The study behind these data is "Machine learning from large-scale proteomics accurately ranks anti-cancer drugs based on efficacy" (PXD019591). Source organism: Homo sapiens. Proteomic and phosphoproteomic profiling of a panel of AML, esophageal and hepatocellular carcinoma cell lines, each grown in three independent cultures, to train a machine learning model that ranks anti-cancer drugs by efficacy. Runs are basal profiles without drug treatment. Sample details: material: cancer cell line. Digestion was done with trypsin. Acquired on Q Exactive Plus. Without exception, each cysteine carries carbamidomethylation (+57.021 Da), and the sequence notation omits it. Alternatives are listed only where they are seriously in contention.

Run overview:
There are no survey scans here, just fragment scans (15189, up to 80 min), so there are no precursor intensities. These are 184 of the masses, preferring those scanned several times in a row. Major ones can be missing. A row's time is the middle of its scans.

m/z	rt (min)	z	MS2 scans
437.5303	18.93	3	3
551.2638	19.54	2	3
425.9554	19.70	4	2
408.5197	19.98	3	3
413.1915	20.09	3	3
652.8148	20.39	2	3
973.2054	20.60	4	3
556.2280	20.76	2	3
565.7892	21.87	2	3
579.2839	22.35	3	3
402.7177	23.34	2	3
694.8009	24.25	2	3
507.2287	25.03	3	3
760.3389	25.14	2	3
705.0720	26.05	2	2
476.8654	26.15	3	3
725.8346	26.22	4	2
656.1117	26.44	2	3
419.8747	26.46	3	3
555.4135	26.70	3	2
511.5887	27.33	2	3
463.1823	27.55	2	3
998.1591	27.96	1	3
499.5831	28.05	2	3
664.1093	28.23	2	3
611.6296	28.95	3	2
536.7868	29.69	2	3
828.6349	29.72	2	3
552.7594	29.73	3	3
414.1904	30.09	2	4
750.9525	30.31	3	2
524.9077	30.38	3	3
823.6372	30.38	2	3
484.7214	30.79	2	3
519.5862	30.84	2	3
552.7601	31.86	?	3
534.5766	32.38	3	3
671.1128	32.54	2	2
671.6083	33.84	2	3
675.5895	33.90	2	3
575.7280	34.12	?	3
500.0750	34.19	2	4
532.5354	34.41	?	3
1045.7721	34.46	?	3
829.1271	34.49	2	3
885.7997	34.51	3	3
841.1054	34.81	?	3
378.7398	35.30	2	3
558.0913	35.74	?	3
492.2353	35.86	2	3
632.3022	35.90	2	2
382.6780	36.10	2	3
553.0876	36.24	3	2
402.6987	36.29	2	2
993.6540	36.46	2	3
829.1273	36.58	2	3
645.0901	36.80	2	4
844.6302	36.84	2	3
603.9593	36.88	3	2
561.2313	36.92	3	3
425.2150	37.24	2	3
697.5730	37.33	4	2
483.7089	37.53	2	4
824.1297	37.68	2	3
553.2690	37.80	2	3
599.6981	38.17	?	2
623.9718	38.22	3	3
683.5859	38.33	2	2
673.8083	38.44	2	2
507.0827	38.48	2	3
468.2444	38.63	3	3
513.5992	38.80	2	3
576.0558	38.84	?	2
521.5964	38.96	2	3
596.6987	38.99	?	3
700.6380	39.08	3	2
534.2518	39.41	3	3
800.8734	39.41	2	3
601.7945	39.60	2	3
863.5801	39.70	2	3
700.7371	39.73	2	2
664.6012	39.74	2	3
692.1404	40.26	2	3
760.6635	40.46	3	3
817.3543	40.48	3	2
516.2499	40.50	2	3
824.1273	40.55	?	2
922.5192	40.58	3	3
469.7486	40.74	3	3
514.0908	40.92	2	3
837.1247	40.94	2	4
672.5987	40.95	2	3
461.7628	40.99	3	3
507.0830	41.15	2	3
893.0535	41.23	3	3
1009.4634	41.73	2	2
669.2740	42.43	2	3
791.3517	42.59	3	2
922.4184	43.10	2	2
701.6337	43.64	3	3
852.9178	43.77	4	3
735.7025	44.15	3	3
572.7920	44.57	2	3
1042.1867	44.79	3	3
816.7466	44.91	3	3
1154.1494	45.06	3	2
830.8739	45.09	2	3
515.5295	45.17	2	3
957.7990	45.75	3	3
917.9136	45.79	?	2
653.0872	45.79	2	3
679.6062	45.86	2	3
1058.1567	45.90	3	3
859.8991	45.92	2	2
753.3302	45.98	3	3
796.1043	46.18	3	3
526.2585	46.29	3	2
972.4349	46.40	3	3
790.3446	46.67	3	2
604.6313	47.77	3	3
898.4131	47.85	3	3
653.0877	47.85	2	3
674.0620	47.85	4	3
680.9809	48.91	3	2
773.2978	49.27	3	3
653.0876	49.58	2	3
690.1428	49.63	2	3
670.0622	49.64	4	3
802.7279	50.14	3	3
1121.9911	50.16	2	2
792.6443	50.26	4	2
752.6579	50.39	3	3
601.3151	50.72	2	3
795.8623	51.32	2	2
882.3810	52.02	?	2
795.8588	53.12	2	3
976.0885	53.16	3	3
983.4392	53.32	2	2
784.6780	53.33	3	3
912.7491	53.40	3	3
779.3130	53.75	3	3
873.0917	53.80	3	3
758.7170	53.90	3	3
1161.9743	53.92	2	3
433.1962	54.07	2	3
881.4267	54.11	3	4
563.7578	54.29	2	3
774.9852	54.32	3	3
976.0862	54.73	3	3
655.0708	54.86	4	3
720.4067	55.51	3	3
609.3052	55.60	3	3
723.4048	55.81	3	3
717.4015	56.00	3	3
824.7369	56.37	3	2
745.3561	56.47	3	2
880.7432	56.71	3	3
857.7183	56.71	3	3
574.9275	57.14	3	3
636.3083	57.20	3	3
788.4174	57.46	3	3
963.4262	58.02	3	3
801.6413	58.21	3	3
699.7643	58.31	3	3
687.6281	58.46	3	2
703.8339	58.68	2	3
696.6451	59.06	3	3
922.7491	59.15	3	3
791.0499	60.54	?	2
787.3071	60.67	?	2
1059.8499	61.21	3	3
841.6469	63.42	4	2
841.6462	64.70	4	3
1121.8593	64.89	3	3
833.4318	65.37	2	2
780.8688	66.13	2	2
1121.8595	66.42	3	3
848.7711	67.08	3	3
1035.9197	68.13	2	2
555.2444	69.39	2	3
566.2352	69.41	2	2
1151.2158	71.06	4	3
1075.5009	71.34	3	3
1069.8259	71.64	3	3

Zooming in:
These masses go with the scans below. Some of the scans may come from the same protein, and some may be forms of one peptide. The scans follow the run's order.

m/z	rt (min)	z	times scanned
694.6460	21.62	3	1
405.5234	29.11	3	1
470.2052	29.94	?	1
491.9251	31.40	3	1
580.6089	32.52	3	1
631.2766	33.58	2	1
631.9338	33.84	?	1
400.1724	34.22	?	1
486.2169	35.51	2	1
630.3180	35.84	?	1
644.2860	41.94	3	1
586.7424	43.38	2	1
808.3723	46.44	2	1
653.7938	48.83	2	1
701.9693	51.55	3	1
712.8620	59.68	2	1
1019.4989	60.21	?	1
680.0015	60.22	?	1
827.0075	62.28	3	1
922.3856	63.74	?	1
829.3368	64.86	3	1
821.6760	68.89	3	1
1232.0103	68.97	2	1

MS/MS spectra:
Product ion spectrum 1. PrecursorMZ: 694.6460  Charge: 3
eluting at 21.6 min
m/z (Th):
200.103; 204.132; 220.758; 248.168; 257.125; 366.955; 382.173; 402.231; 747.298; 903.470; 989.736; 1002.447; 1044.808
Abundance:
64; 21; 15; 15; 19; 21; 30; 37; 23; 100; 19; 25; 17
Proposed sequence: AAQQAASSSGQGQQAQT[Phospho]PTGK, low, 55% or none of these, low, 45%
Assignments: 204.132 is y2, 382.173 is b4-NH3, 402.231 is y4

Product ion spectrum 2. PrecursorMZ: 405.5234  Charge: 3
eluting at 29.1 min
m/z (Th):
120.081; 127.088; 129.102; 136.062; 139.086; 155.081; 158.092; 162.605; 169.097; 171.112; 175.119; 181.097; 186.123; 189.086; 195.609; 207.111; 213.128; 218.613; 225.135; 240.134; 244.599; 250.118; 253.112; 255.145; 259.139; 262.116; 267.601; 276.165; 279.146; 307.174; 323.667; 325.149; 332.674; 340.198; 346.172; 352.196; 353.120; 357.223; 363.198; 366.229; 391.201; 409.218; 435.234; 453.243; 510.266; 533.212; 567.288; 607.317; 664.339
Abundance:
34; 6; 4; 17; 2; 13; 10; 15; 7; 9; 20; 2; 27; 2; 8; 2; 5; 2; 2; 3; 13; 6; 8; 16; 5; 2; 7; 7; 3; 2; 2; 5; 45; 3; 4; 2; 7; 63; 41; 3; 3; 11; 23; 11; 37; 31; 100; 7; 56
Proposed sequence: KGS[Phospho]PTPGFSTR, high, 98%
Assignments: 120.081 is imm F, 127.088 is internal-PG-CO, 155.081 is internal-PG, 158.092 is y1-NH3, 169.097 is b2-NH3, 175.119 is y1, 186.123 is b2, 189.086 is internal-ST, 255.145 is b3-H3PO4, 259.139 is y2-NH3, 267.601 is b5-NH3²⁺, 276.165 is y2, 323.667 is y6-H2O²⁺, 332.674 is y6²⁺, 346.172 is y3-NH3, 352.196 is b4-H3PO4, 353.120 is b3, 363.198 is y3, 453.243 is b5-H3PO4, 510.266 is y4, 533.212 is b5-H2O, 567.288 is y5, 607.317 is b7-H3PO4, 664.339 is y6

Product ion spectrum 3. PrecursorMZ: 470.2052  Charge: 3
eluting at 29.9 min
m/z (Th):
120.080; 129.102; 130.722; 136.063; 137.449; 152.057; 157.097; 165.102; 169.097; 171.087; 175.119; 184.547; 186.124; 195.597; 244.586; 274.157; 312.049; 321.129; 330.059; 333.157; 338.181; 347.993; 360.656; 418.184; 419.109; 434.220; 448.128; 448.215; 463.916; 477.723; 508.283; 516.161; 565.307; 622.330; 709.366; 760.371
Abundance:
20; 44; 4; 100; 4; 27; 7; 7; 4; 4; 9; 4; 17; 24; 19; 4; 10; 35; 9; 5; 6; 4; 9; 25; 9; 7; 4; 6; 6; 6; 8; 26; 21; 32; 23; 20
Proposed sequence: HGS[Phospho]GPPSSGGGLYR, high, 98%
Assignments: 175.119 is y1, 321.129 is b4-H3PO4, 338.181 is y2, 418.184 is b5-H3PO4, 419.109 is b4, 508.283 is y4, 516.161 is b5, 565.307 is y5, 622.330 is y6, 709.366 is y7

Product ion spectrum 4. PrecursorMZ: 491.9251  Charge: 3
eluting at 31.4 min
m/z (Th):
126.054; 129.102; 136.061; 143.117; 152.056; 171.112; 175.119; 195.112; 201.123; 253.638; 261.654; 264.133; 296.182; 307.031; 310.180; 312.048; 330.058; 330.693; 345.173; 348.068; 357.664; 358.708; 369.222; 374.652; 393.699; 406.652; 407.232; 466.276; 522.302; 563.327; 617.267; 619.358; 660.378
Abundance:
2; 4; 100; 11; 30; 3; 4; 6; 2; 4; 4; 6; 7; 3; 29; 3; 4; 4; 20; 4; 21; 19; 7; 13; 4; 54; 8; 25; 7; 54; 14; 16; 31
Proposed sequence: LGGKS[Phospho]PPPPPPPPR, high, 99%
Assignments: 143.117 is a2, 171.112 is b2, 175.119 is y1, 195.112 is internal-PP, 261.654 is b6-H3PO4²⁺, 310.180 is b7-H3PO4²⁺, 330.693 is y6²⁺, 358.708 is b8-H3PO4²⁺, 369.222 is y3, 407.232 is b9-H3PO4²⁺, 466.276 is y4, 522.302 is b6-H3PO4, 563.327 is y5, 619.358 is b7-H3PO4, 660.378 is y6

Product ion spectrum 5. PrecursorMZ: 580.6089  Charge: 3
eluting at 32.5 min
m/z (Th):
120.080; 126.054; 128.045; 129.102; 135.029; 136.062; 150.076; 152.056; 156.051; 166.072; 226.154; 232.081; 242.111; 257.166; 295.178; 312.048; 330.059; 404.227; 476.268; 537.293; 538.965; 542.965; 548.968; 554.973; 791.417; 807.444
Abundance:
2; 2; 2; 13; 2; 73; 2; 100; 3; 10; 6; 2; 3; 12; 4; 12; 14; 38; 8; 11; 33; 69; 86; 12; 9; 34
Proposed sequence: unknown

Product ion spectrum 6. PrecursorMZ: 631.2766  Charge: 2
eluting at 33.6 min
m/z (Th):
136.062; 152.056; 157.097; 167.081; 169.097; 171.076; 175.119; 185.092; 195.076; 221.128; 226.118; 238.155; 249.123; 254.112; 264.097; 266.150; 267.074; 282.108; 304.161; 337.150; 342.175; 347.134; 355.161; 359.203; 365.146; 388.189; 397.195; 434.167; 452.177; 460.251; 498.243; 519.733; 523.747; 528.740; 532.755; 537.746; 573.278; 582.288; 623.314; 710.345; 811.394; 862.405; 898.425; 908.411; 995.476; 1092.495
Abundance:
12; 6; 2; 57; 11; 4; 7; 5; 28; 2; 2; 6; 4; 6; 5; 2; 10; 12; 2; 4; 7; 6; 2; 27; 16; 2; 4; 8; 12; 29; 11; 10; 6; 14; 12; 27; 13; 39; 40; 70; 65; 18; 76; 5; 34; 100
Proposed sequence: VS[Phospho]PSTSYTPSR, high, 99%
Assignments: 157.097 is internal-PS-CO, 167.081 is internal-PS-H2O, 169.097 is b2-H3PO4, 175.119 is y1, 185.092 is internal-PS, 266.150 is b3-H3PO4, 267.074 is b2, 342.175 is y3-NH3, 359.203 is y3, 397.195 is y7-H2O²⁺, 460.251 is y4, 498.243 is y9²⁺, 532.755 is y10-H3PO4²⁺, 582.288 is prec-H3PO4²⁺, 623.314 is y5, 710.345 is y6, 811.394 is y7, 898.425 is y8, 995.476 is y9

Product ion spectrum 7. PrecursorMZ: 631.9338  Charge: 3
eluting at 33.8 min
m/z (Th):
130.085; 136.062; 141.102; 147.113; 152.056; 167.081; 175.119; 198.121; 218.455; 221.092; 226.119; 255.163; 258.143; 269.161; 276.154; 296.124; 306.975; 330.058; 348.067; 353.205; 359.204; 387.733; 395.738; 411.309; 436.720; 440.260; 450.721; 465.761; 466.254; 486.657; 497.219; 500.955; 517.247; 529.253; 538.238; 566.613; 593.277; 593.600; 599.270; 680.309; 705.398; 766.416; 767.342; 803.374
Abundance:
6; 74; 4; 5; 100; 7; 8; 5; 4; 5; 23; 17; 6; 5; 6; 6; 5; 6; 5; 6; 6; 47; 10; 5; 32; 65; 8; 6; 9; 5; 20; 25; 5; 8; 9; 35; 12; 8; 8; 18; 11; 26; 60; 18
Proposed sequence: SRLT[Phospho]PVS[Phospho]PESSSTEEK, medium, 65% or S[Phospho]RLTPVS[Phospho]PESSSTEEK, very low, 30%
Localization is not certain.
Assignments, taking the likeliest candidate: 130.085 is y1-NH3, 147.113 is y1, 258.143 is y2-H2O, 269.161 is b5-H3PO4²⁺, 276.154 is y2, 440.260 is b4-H3PO4, 450.721 is b8-H3PO4²⁺, 497.219 is y9²⁺, 538.238 is b4, 593.277 is y5, 599.270 is prec-H3PO4³⁺, 680.309 is y6, 767.342 is y7, 803.374 is b7-H3PO4

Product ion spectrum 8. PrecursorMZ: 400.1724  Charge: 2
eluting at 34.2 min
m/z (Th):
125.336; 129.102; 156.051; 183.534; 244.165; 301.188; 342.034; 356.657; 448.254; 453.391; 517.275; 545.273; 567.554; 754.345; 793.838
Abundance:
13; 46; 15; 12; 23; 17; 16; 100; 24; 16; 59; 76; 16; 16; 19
Proposed sequence: SPS[Phospho]FGPK, high, 98%
Assignments: 129.102 is y1-H2O, 244.165 is y2, 301.188 is y3, 356.657 is y6²⁺, 448.254 is y4, 517.275 is y5-H3PO4

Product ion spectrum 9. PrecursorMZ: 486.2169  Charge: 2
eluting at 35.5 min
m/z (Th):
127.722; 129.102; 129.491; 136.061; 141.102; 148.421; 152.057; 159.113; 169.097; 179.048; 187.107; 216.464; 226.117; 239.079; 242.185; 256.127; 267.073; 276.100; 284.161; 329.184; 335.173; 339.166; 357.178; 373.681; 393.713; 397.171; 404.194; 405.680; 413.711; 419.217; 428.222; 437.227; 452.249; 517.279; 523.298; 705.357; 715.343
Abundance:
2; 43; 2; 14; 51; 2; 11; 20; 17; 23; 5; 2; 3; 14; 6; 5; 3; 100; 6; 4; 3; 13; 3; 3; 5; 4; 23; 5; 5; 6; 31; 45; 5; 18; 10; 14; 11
Proposed sequence: S[Phospho]VSTLKPC, high, 98%
Assignments: 159.113 is internal-VS-CO, 169.097 is b2-H3PO4, 179.048 is y1, 187.107 is internal-VS, 239.079 is a2, 242.185 is internal-LK, 256.127 is b3-H3PO4, 267.073 is b2, 276.100 is y2, 357.178 is b4-H3PO4, 393.713 is y7-H2O²⁺, 404.194 is y3, 437.227 is prec-H3PO4²⁺, 517.279 is y4, 705.357 is y6

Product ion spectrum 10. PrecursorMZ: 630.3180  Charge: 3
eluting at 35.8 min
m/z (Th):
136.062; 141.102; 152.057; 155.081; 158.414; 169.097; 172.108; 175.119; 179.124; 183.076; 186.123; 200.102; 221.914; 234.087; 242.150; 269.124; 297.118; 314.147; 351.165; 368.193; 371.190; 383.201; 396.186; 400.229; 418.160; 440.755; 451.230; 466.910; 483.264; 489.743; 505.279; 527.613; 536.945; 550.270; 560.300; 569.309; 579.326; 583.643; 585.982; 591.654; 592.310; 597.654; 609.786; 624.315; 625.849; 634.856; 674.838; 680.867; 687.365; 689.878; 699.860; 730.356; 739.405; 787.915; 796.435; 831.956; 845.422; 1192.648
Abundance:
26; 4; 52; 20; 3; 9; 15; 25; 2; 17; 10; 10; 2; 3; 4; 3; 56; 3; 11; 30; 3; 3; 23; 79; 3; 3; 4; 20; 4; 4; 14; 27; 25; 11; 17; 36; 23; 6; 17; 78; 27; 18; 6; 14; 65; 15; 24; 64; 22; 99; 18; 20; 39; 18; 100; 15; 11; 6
Proposed sequence: QANVQIQEIQRT[Phospho]PQR, high, 99%
Assignments: 172.108 is a2, 175.119 is y1, 183.076 is b2-NH3, 200.102 is b2, 242.150 is internal-QI, 297.118 is b3-NH3, 314.147 is b3, 371.190 is internal-IQE, 383.201 is y3-NH3, 396.186 is b4-NH3, 400.229 is y3, 440.755 is y7-H3PO4²⁺, 483.264 is y4-H3PO4, 489.743 is y7²⁺, 505.279 is y8-H3PO4²⁺, 569.309 is y9-H3PO4²⁺, 597.654 is prec-H3PO4³⁺, 609.786 is y9-NH3²⁺, 624.315 is prec-H2O³⁺, 625.849 is y10-H3PO4²⁺, 674.838 is y10²⁺, 689.878 is y11-H3PO4²⁺, 730.356 is y11-NH3²⁺, 796.435 is y13-H3PO4²⁺, 831.956 is y14-H3PO4²⁺, 845.422 is y13²⁺

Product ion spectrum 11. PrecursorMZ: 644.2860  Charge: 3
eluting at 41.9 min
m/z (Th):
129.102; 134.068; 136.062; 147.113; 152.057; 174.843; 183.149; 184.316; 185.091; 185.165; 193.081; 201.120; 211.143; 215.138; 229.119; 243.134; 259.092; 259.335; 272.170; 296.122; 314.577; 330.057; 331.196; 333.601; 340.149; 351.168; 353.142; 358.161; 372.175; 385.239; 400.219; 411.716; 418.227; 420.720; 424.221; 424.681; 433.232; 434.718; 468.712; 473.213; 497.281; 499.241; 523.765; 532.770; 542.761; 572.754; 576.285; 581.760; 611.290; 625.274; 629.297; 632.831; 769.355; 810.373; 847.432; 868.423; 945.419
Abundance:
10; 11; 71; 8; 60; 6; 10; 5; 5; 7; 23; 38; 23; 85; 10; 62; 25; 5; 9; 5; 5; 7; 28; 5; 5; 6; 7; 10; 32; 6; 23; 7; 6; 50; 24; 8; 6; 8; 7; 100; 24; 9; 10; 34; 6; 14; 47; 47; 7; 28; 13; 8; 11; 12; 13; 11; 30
Proposed sequence: IEEVLSPEGS[Phospho]PSKS[Phospho]PSK, medium, 75% or IEEVLSPEGS[Phospho]PS[Phospho]KSPSK, very low, 20%
Localization is not certain.
Assignments, taking the likeliest candidate: 129.102 is y1-H2O, 147.113 is y1, 215.138 is a2, 243.134 is b2, 331.196 is y3, 340.149 is internal-EEV-H2O, 358.161 is internal-EEV, 372.175 is b3, 400.219 is y4-H3PO4, 468.712 is y9-H3PO4²⁺, 581.760 is y11-H3PO4²⁺, 625.274 is y12-H3PO4²⁺, 810.373 is y7

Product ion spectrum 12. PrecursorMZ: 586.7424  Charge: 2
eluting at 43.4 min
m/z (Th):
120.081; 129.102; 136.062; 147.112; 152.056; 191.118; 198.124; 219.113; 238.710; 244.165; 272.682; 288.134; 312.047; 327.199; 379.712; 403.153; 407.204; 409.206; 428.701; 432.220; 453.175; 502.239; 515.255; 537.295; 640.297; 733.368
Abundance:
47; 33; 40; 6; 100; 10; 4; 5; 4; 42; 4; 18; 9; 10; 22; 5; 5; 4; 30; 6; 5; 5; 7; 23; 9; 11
Proposed sequence: AFS[Phospho]FSKT[Phospho]PK, fairly high, 85% or AFS[Phospho]FS[Phospho]KTPK, very low, 10%
Localization is not certain.
Assignments, taking the likeliest candidate: 120.081 is imm F, 129.102 is y1-H2O, 147.112 is y1, 191.118 is a2, 219.113 is b2, 244.165 is y2, 288.134 is b3-H3PO4, 327.199 is y3-H3PO4, 428.701 is y7-H3PO4²⁺, 502.239 is y8-H3PO4²⁺, 640.297 is y5

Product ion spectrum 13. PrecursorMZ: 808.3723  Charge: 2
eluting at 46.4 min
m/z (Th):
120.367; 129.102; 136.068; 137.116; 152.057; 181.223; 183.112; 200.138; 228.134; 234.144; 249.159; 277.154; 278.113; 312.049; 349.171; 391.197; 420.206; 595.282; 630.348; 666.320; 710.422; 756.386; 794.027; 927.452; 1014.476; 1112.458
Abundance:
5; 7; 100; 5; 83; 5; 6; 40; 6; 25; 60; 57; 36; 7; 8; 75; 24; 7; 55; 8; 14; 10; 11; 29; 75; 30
Proposed sequence: IYNISGNGS[Phospho]PLADSK, high, 99%
Assignments: 129.102 is y1-H2O, 200.138 is internal-NI-CO, 228.134 is internal-NI, 234.144 is y2, 249.159 is a2, 277.154 is b2, 278.113 is internal-YN, 349.171 is y3, 391.197 is b3, 420.206 is y4, 630.348 is y6, 756.386 is y8-H3PO4, 927.452 is y10-H3PO4, 1014.476 is y11-H3PO4, 1112.458 is y11

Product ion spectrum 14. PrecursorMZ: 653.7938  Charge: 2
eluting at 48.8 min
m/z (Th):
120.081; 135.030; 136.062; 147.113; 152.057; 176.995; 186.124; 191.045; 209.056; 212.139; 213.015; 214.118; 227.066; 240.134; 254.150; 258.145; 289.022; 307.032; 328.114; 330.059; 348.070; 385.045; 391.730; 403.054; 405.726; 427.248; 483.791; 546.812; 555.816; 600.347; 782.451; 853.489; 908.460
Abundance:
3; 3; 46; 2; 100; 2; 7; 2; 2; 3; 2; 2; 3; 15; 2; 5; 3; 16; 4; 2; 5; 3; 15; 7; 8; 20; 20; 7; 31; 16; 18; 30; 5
Proposed sequence: not identified

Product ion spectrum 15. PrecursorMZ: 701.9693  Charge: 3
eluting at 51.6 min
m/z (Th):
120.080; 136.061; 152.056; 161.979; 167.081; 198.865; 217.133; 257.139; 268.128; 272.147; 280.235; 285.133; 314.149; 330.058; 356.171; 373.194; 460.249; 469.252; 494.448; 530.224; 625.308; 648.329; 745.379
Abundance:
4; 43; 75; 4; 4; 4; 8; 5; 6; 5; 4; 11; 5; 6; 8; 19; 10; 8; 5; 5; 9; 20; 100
Proposed sequence: FHALSS[Phospho]PQS[Phospho]PFPSTPTSR, medium, 70% or FHALS[Phospho]SPQS[Phospho]PFPSTPTSR, very low, 15%
Localization is not certain.
Assignments, taking the likeliest candidate: 120.080 is imm F, 257.139 is a2, 272.147 is y5-H2O²⁺, 285.133 is b2, 356.171 is b3, 373.194 is y7²⁺, 460.249 is y4, 469.252 is b4, 625.308 is b6-H3PO4, 648.329 is y6, 745.379 is y7

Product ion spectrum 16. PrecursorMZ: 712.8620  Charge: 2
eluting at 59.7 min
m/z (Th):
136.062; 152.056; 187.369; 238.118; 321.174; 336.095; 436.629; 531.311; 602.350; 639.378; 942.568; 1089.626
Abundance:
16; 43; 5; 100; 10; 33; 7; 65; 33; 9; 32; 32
Proposed sequence: S[Phospho]PAFVQLAPLSSK, fairly high, 90%
Assignments: 238.118 is b3-H3PO4, 321.174 is y3, 336.095 is b3, 531.311 is y5, 602.350 is y6, 942.568 is y9, 1089.626 is y10

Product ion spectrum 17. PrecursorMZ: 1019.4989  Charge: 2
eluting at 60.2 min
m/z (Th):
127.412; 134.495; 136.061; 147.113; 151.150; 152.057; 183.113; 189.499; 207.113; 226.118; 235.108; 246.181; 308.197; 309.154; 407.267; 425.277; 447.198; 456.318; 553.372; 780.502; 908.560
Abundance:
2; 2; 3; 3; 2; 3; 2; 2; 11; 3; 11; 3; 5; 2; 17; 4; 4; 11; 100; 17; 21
Proposed sequence: SFSDSS[Phospho]PQTIQGGLPPLVK, low, 55% or SFSDS[Phospho]SPQTIQGGLPPLVK, very low, 15% or SFS[Phospho]DSSPQTIQGGLPPLVK, very low, 10% or SFSDSSPQT[Phospho]IQGGLPPLVK, very low, 5%
Localization is not certain.
Assignments, taking the likeliest candidate: 147.113 is y1, 207.113 is a2, 226.118 is internal-PQ, 235.108 is b2, 246.181 is y2, 308.197 is internal-LPP, 407.267 is internal-PPLV, 456.318 is y4, 553.372 is y5, 780.502 is y8, 908.560 is y9

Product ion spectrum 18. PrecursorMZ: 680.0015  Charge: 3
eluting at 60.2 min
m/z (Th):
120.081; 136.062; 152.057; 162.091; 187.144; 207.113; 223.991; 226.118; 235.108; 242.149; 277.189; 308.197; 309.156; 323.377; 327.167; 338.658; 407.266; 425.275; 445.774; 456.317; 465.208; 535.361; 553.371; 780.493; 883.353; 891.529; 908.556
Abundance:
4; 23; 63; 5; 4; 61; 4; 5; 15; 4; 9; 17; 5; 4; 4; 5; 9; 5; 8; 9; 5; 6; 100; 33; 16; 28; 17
Proposed sequence: SFSDSS[Phospho]PQTIQGGLPPLVK, low, 60% or SFSDS[Phospho]SPQTIQGGLPPLVK, very low, 15% or SFS[Phospho]DSSPQTIQGGLPPLVK, very low, 10% or none of these, very low, 15%
Localization is not certain.
Assignments, taking the likeliest candidate: 120.081 is imm F, 207.113 is a2, 226.118 is internal-PQ, 235.108 is b2, 242.149 is internal-IQ, 277.189 is y5²⁺, 308.197 is internal-LPP, 309.156 is internal-PQT-H2O, 327.167 is internal-PQT, 407.266 is internal-PPLV, 456.317 is y4, 553.371 is y5, 780.493 is y8, 891.529 is y9-NH3, 908.556 is y9

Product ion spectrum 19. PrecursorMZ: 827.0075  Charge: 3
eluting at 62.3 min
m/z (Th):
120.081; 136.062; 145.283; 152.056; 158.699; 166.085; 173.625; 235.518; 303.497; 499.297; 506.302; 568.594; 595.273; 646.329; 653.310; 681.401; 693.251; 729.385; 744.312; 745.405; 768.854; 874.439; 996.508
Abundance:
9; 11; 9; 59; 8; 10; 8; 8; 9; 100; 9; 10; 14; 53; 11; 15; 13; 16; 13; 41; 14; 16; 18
Proposed sequence: ALGCCS[Phospho]LPAES[Phospho]LDAEVM[Oxidation]PQVR, fairly high, 90%
Assignments: 499.297 is y4, 646.329 is y5, 681.401 is y6-CH4SO, 693.251 is internal-PAES[Phospho]LD, 744.312 is b7-H3PO4, 745.405 is y6, 874.439 is y7, 996.508 is y9-CH4SO

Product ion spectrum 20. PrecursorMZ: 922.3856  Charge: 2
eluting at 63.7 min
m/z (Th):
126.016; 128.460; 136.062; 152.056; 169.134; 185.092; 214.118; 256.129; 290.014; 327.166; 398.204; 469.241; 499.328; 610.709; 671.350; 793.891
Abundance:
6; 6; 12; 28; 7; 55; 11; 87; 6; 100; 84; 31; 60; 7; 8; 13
Proposed sequence: [Acetyl]-AAAAAAAAEQQS[Phospho]S[Phospho]NGPVK, fairly high, 90%
Assignments: 185.092 is b2, 214.118 is internal-AAA, 256.129 is b3, 327.166 is b4, 398.204 is b5, 469.241 is b6

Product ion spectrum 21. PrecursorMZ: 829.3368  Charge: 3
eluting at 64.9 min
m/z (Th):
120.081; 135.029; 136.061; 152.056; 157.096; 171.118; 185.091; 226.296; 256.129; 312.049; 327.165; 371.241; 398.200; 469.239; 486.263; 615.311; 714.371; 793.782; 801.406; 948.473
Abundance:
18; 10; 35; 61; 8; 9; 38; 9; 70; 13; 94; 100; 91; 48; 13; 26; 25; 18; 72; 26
Proposed sequence: unidentified

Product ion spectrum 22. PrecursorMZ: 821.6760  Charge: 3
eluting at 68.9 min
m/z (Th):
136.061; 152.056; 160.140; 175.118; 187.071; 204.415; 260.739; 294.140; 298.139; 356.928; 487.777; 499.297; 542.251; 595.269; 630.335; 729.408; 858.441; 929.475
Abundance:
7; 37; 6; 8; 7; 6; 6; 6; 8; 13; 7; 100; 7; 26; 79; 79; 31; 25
Compared with scan 19, this peptide measures about 15.99 Da lighter. The peaks in common include scan 19's y4. Shifted by that mass: that scan's y5 to 630.335, y6 to 729.408, y7 to 858.441.
Proposed sequence: ALGCCS[Phospho]LPAES[Phospho]LDAEVMPQVR, fairly high, 90%
Assignments: 175.118 is y1, 187.071 is internal-DA, 298.139 is internal-PAE, 499.297 is y4, 630.335 is y5, 729.408 is y6, 858.441 is y7, 929.475 is y8

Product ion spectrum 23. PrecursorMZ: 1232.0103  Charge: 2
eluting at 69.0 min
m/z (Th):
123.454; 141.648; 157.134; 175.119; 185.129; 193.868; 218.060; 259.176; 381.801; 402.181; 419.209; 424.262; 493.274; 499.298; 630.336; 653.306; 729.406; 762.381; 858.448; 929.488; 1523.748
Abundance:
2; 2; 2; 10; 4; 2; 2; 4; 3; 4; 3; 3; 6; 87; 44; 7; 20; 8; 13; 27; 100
Same neutral mass as scan 22, in a different charge state and at about the same time. Recurring here: scan 22's y1, y4, y5, y6, y7 and y8.
Proposed sequence: ALGCCS[Phospho]LPAES[Phospho]LDAEVMPQVR, fairly high, 90%
Assignments: 157.134 is a2, 175.119 is y1, 185.129 is b2, 218.060 is internal-GC, 402.181 is b4, 499.298 is y4, 630.336 is y5, 729.406 is y6, 762.381 is y14-H3PO4²⁺, 858.448 is y7, 929.488 is y8, 1523.748 is y14-H3PO4

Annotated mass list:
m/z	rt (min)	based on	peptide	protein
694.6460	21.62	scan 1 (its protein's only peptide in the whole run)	AAQQAASSSGQGQQAQT[Phospho]PTGK (uncertain)	CSNK1A1, if the peptide is right (rests on one peptide)
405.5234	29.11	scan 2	KGS[Phospho]PTPGFSTR	FAM83H
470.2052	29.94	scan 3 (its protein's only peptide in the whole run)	HGS[Phospho]GPPSSGGGLYR	CBX8 (rests on one peptide)
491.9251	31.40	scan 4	LGGKS[Phospho]PPPPPPPPR	KIAA1217
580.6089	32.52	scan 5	unassigned	-
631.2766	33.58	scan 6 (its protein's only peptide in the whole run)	VS[Phospho]PSTSYTPSR	MCMBP (rests on one peptide)
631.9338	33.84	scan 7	SRLT[Phospho]PVS[Phospho]PESSSTEEK (site uncertain)	SQSTM1
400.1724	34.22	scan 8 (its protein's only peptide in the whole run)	SPS[Phospho]FGPK	SLITRK6 (rests on one peptide)
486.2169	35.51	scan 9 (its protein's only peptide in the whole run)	S[Phospho]VSTLKPC	MON2 (rests on one peptide)
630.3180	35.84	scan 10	QANVQIQEIQRT[Phospho]PQR	L1RE1
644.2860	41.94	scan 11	IEEVLSPEGS[Phospho]PSKS[Phospho]PSK (site uncertain)	ADD3
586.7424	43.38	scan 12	AFS[Phospho]FSKT[Phospho]PK (site uncertain)	ECT2
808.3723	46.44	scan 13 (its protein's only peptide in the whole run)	IYNISGNGS[Phospho]PLADSK	CDCA8 (rests on one peptide)
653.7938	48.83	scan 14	unassigned	-
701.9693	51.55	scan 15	FHALSS[Phospho]PQS[Phospho]PFPSTPTSR (site uncertain)	SIPA1L1
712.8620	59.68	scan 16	S[Phospho]PAFVQLAPLSSK	HCFC1
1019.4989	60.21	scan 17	SFSDSS[Phospho]PQTIQGGLPPLVK (site uncertain)	PNMA5
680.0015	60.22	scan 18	SFSDSS[Phospho]PQTIQGGLPPLVK (site uncertain)	PNMA5
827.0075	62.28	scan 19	ALGCCS[Phospho]LPAES[Phospho]LDAEVM[Oxidation]PQVR	PNMA5
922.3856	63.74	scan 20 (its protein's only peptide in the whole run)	[Acetyl]-AAAAAAAAEQQS[Phospho]S[Phospho]NGPVK	SGCB (rests on one peptide)
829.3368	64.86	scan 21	unassigned	-
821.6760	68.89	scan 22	ALGCCS[Phospho]LPAES[Phospho]LDAEVMPQVR	PNMA5
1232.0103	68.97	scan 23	ALGCCS[Phospho]LPAES[Phospho]LDAEVMPQVR	PNMA5

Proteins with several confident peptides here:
- Scans 17, 18, 19, 22 and 23: 2 peptides of Paraneoplastic antigen-like protein 5 (PNMA5, Q96PV4). These scans cover residues 123-143 and 373-391 of its 448 residues.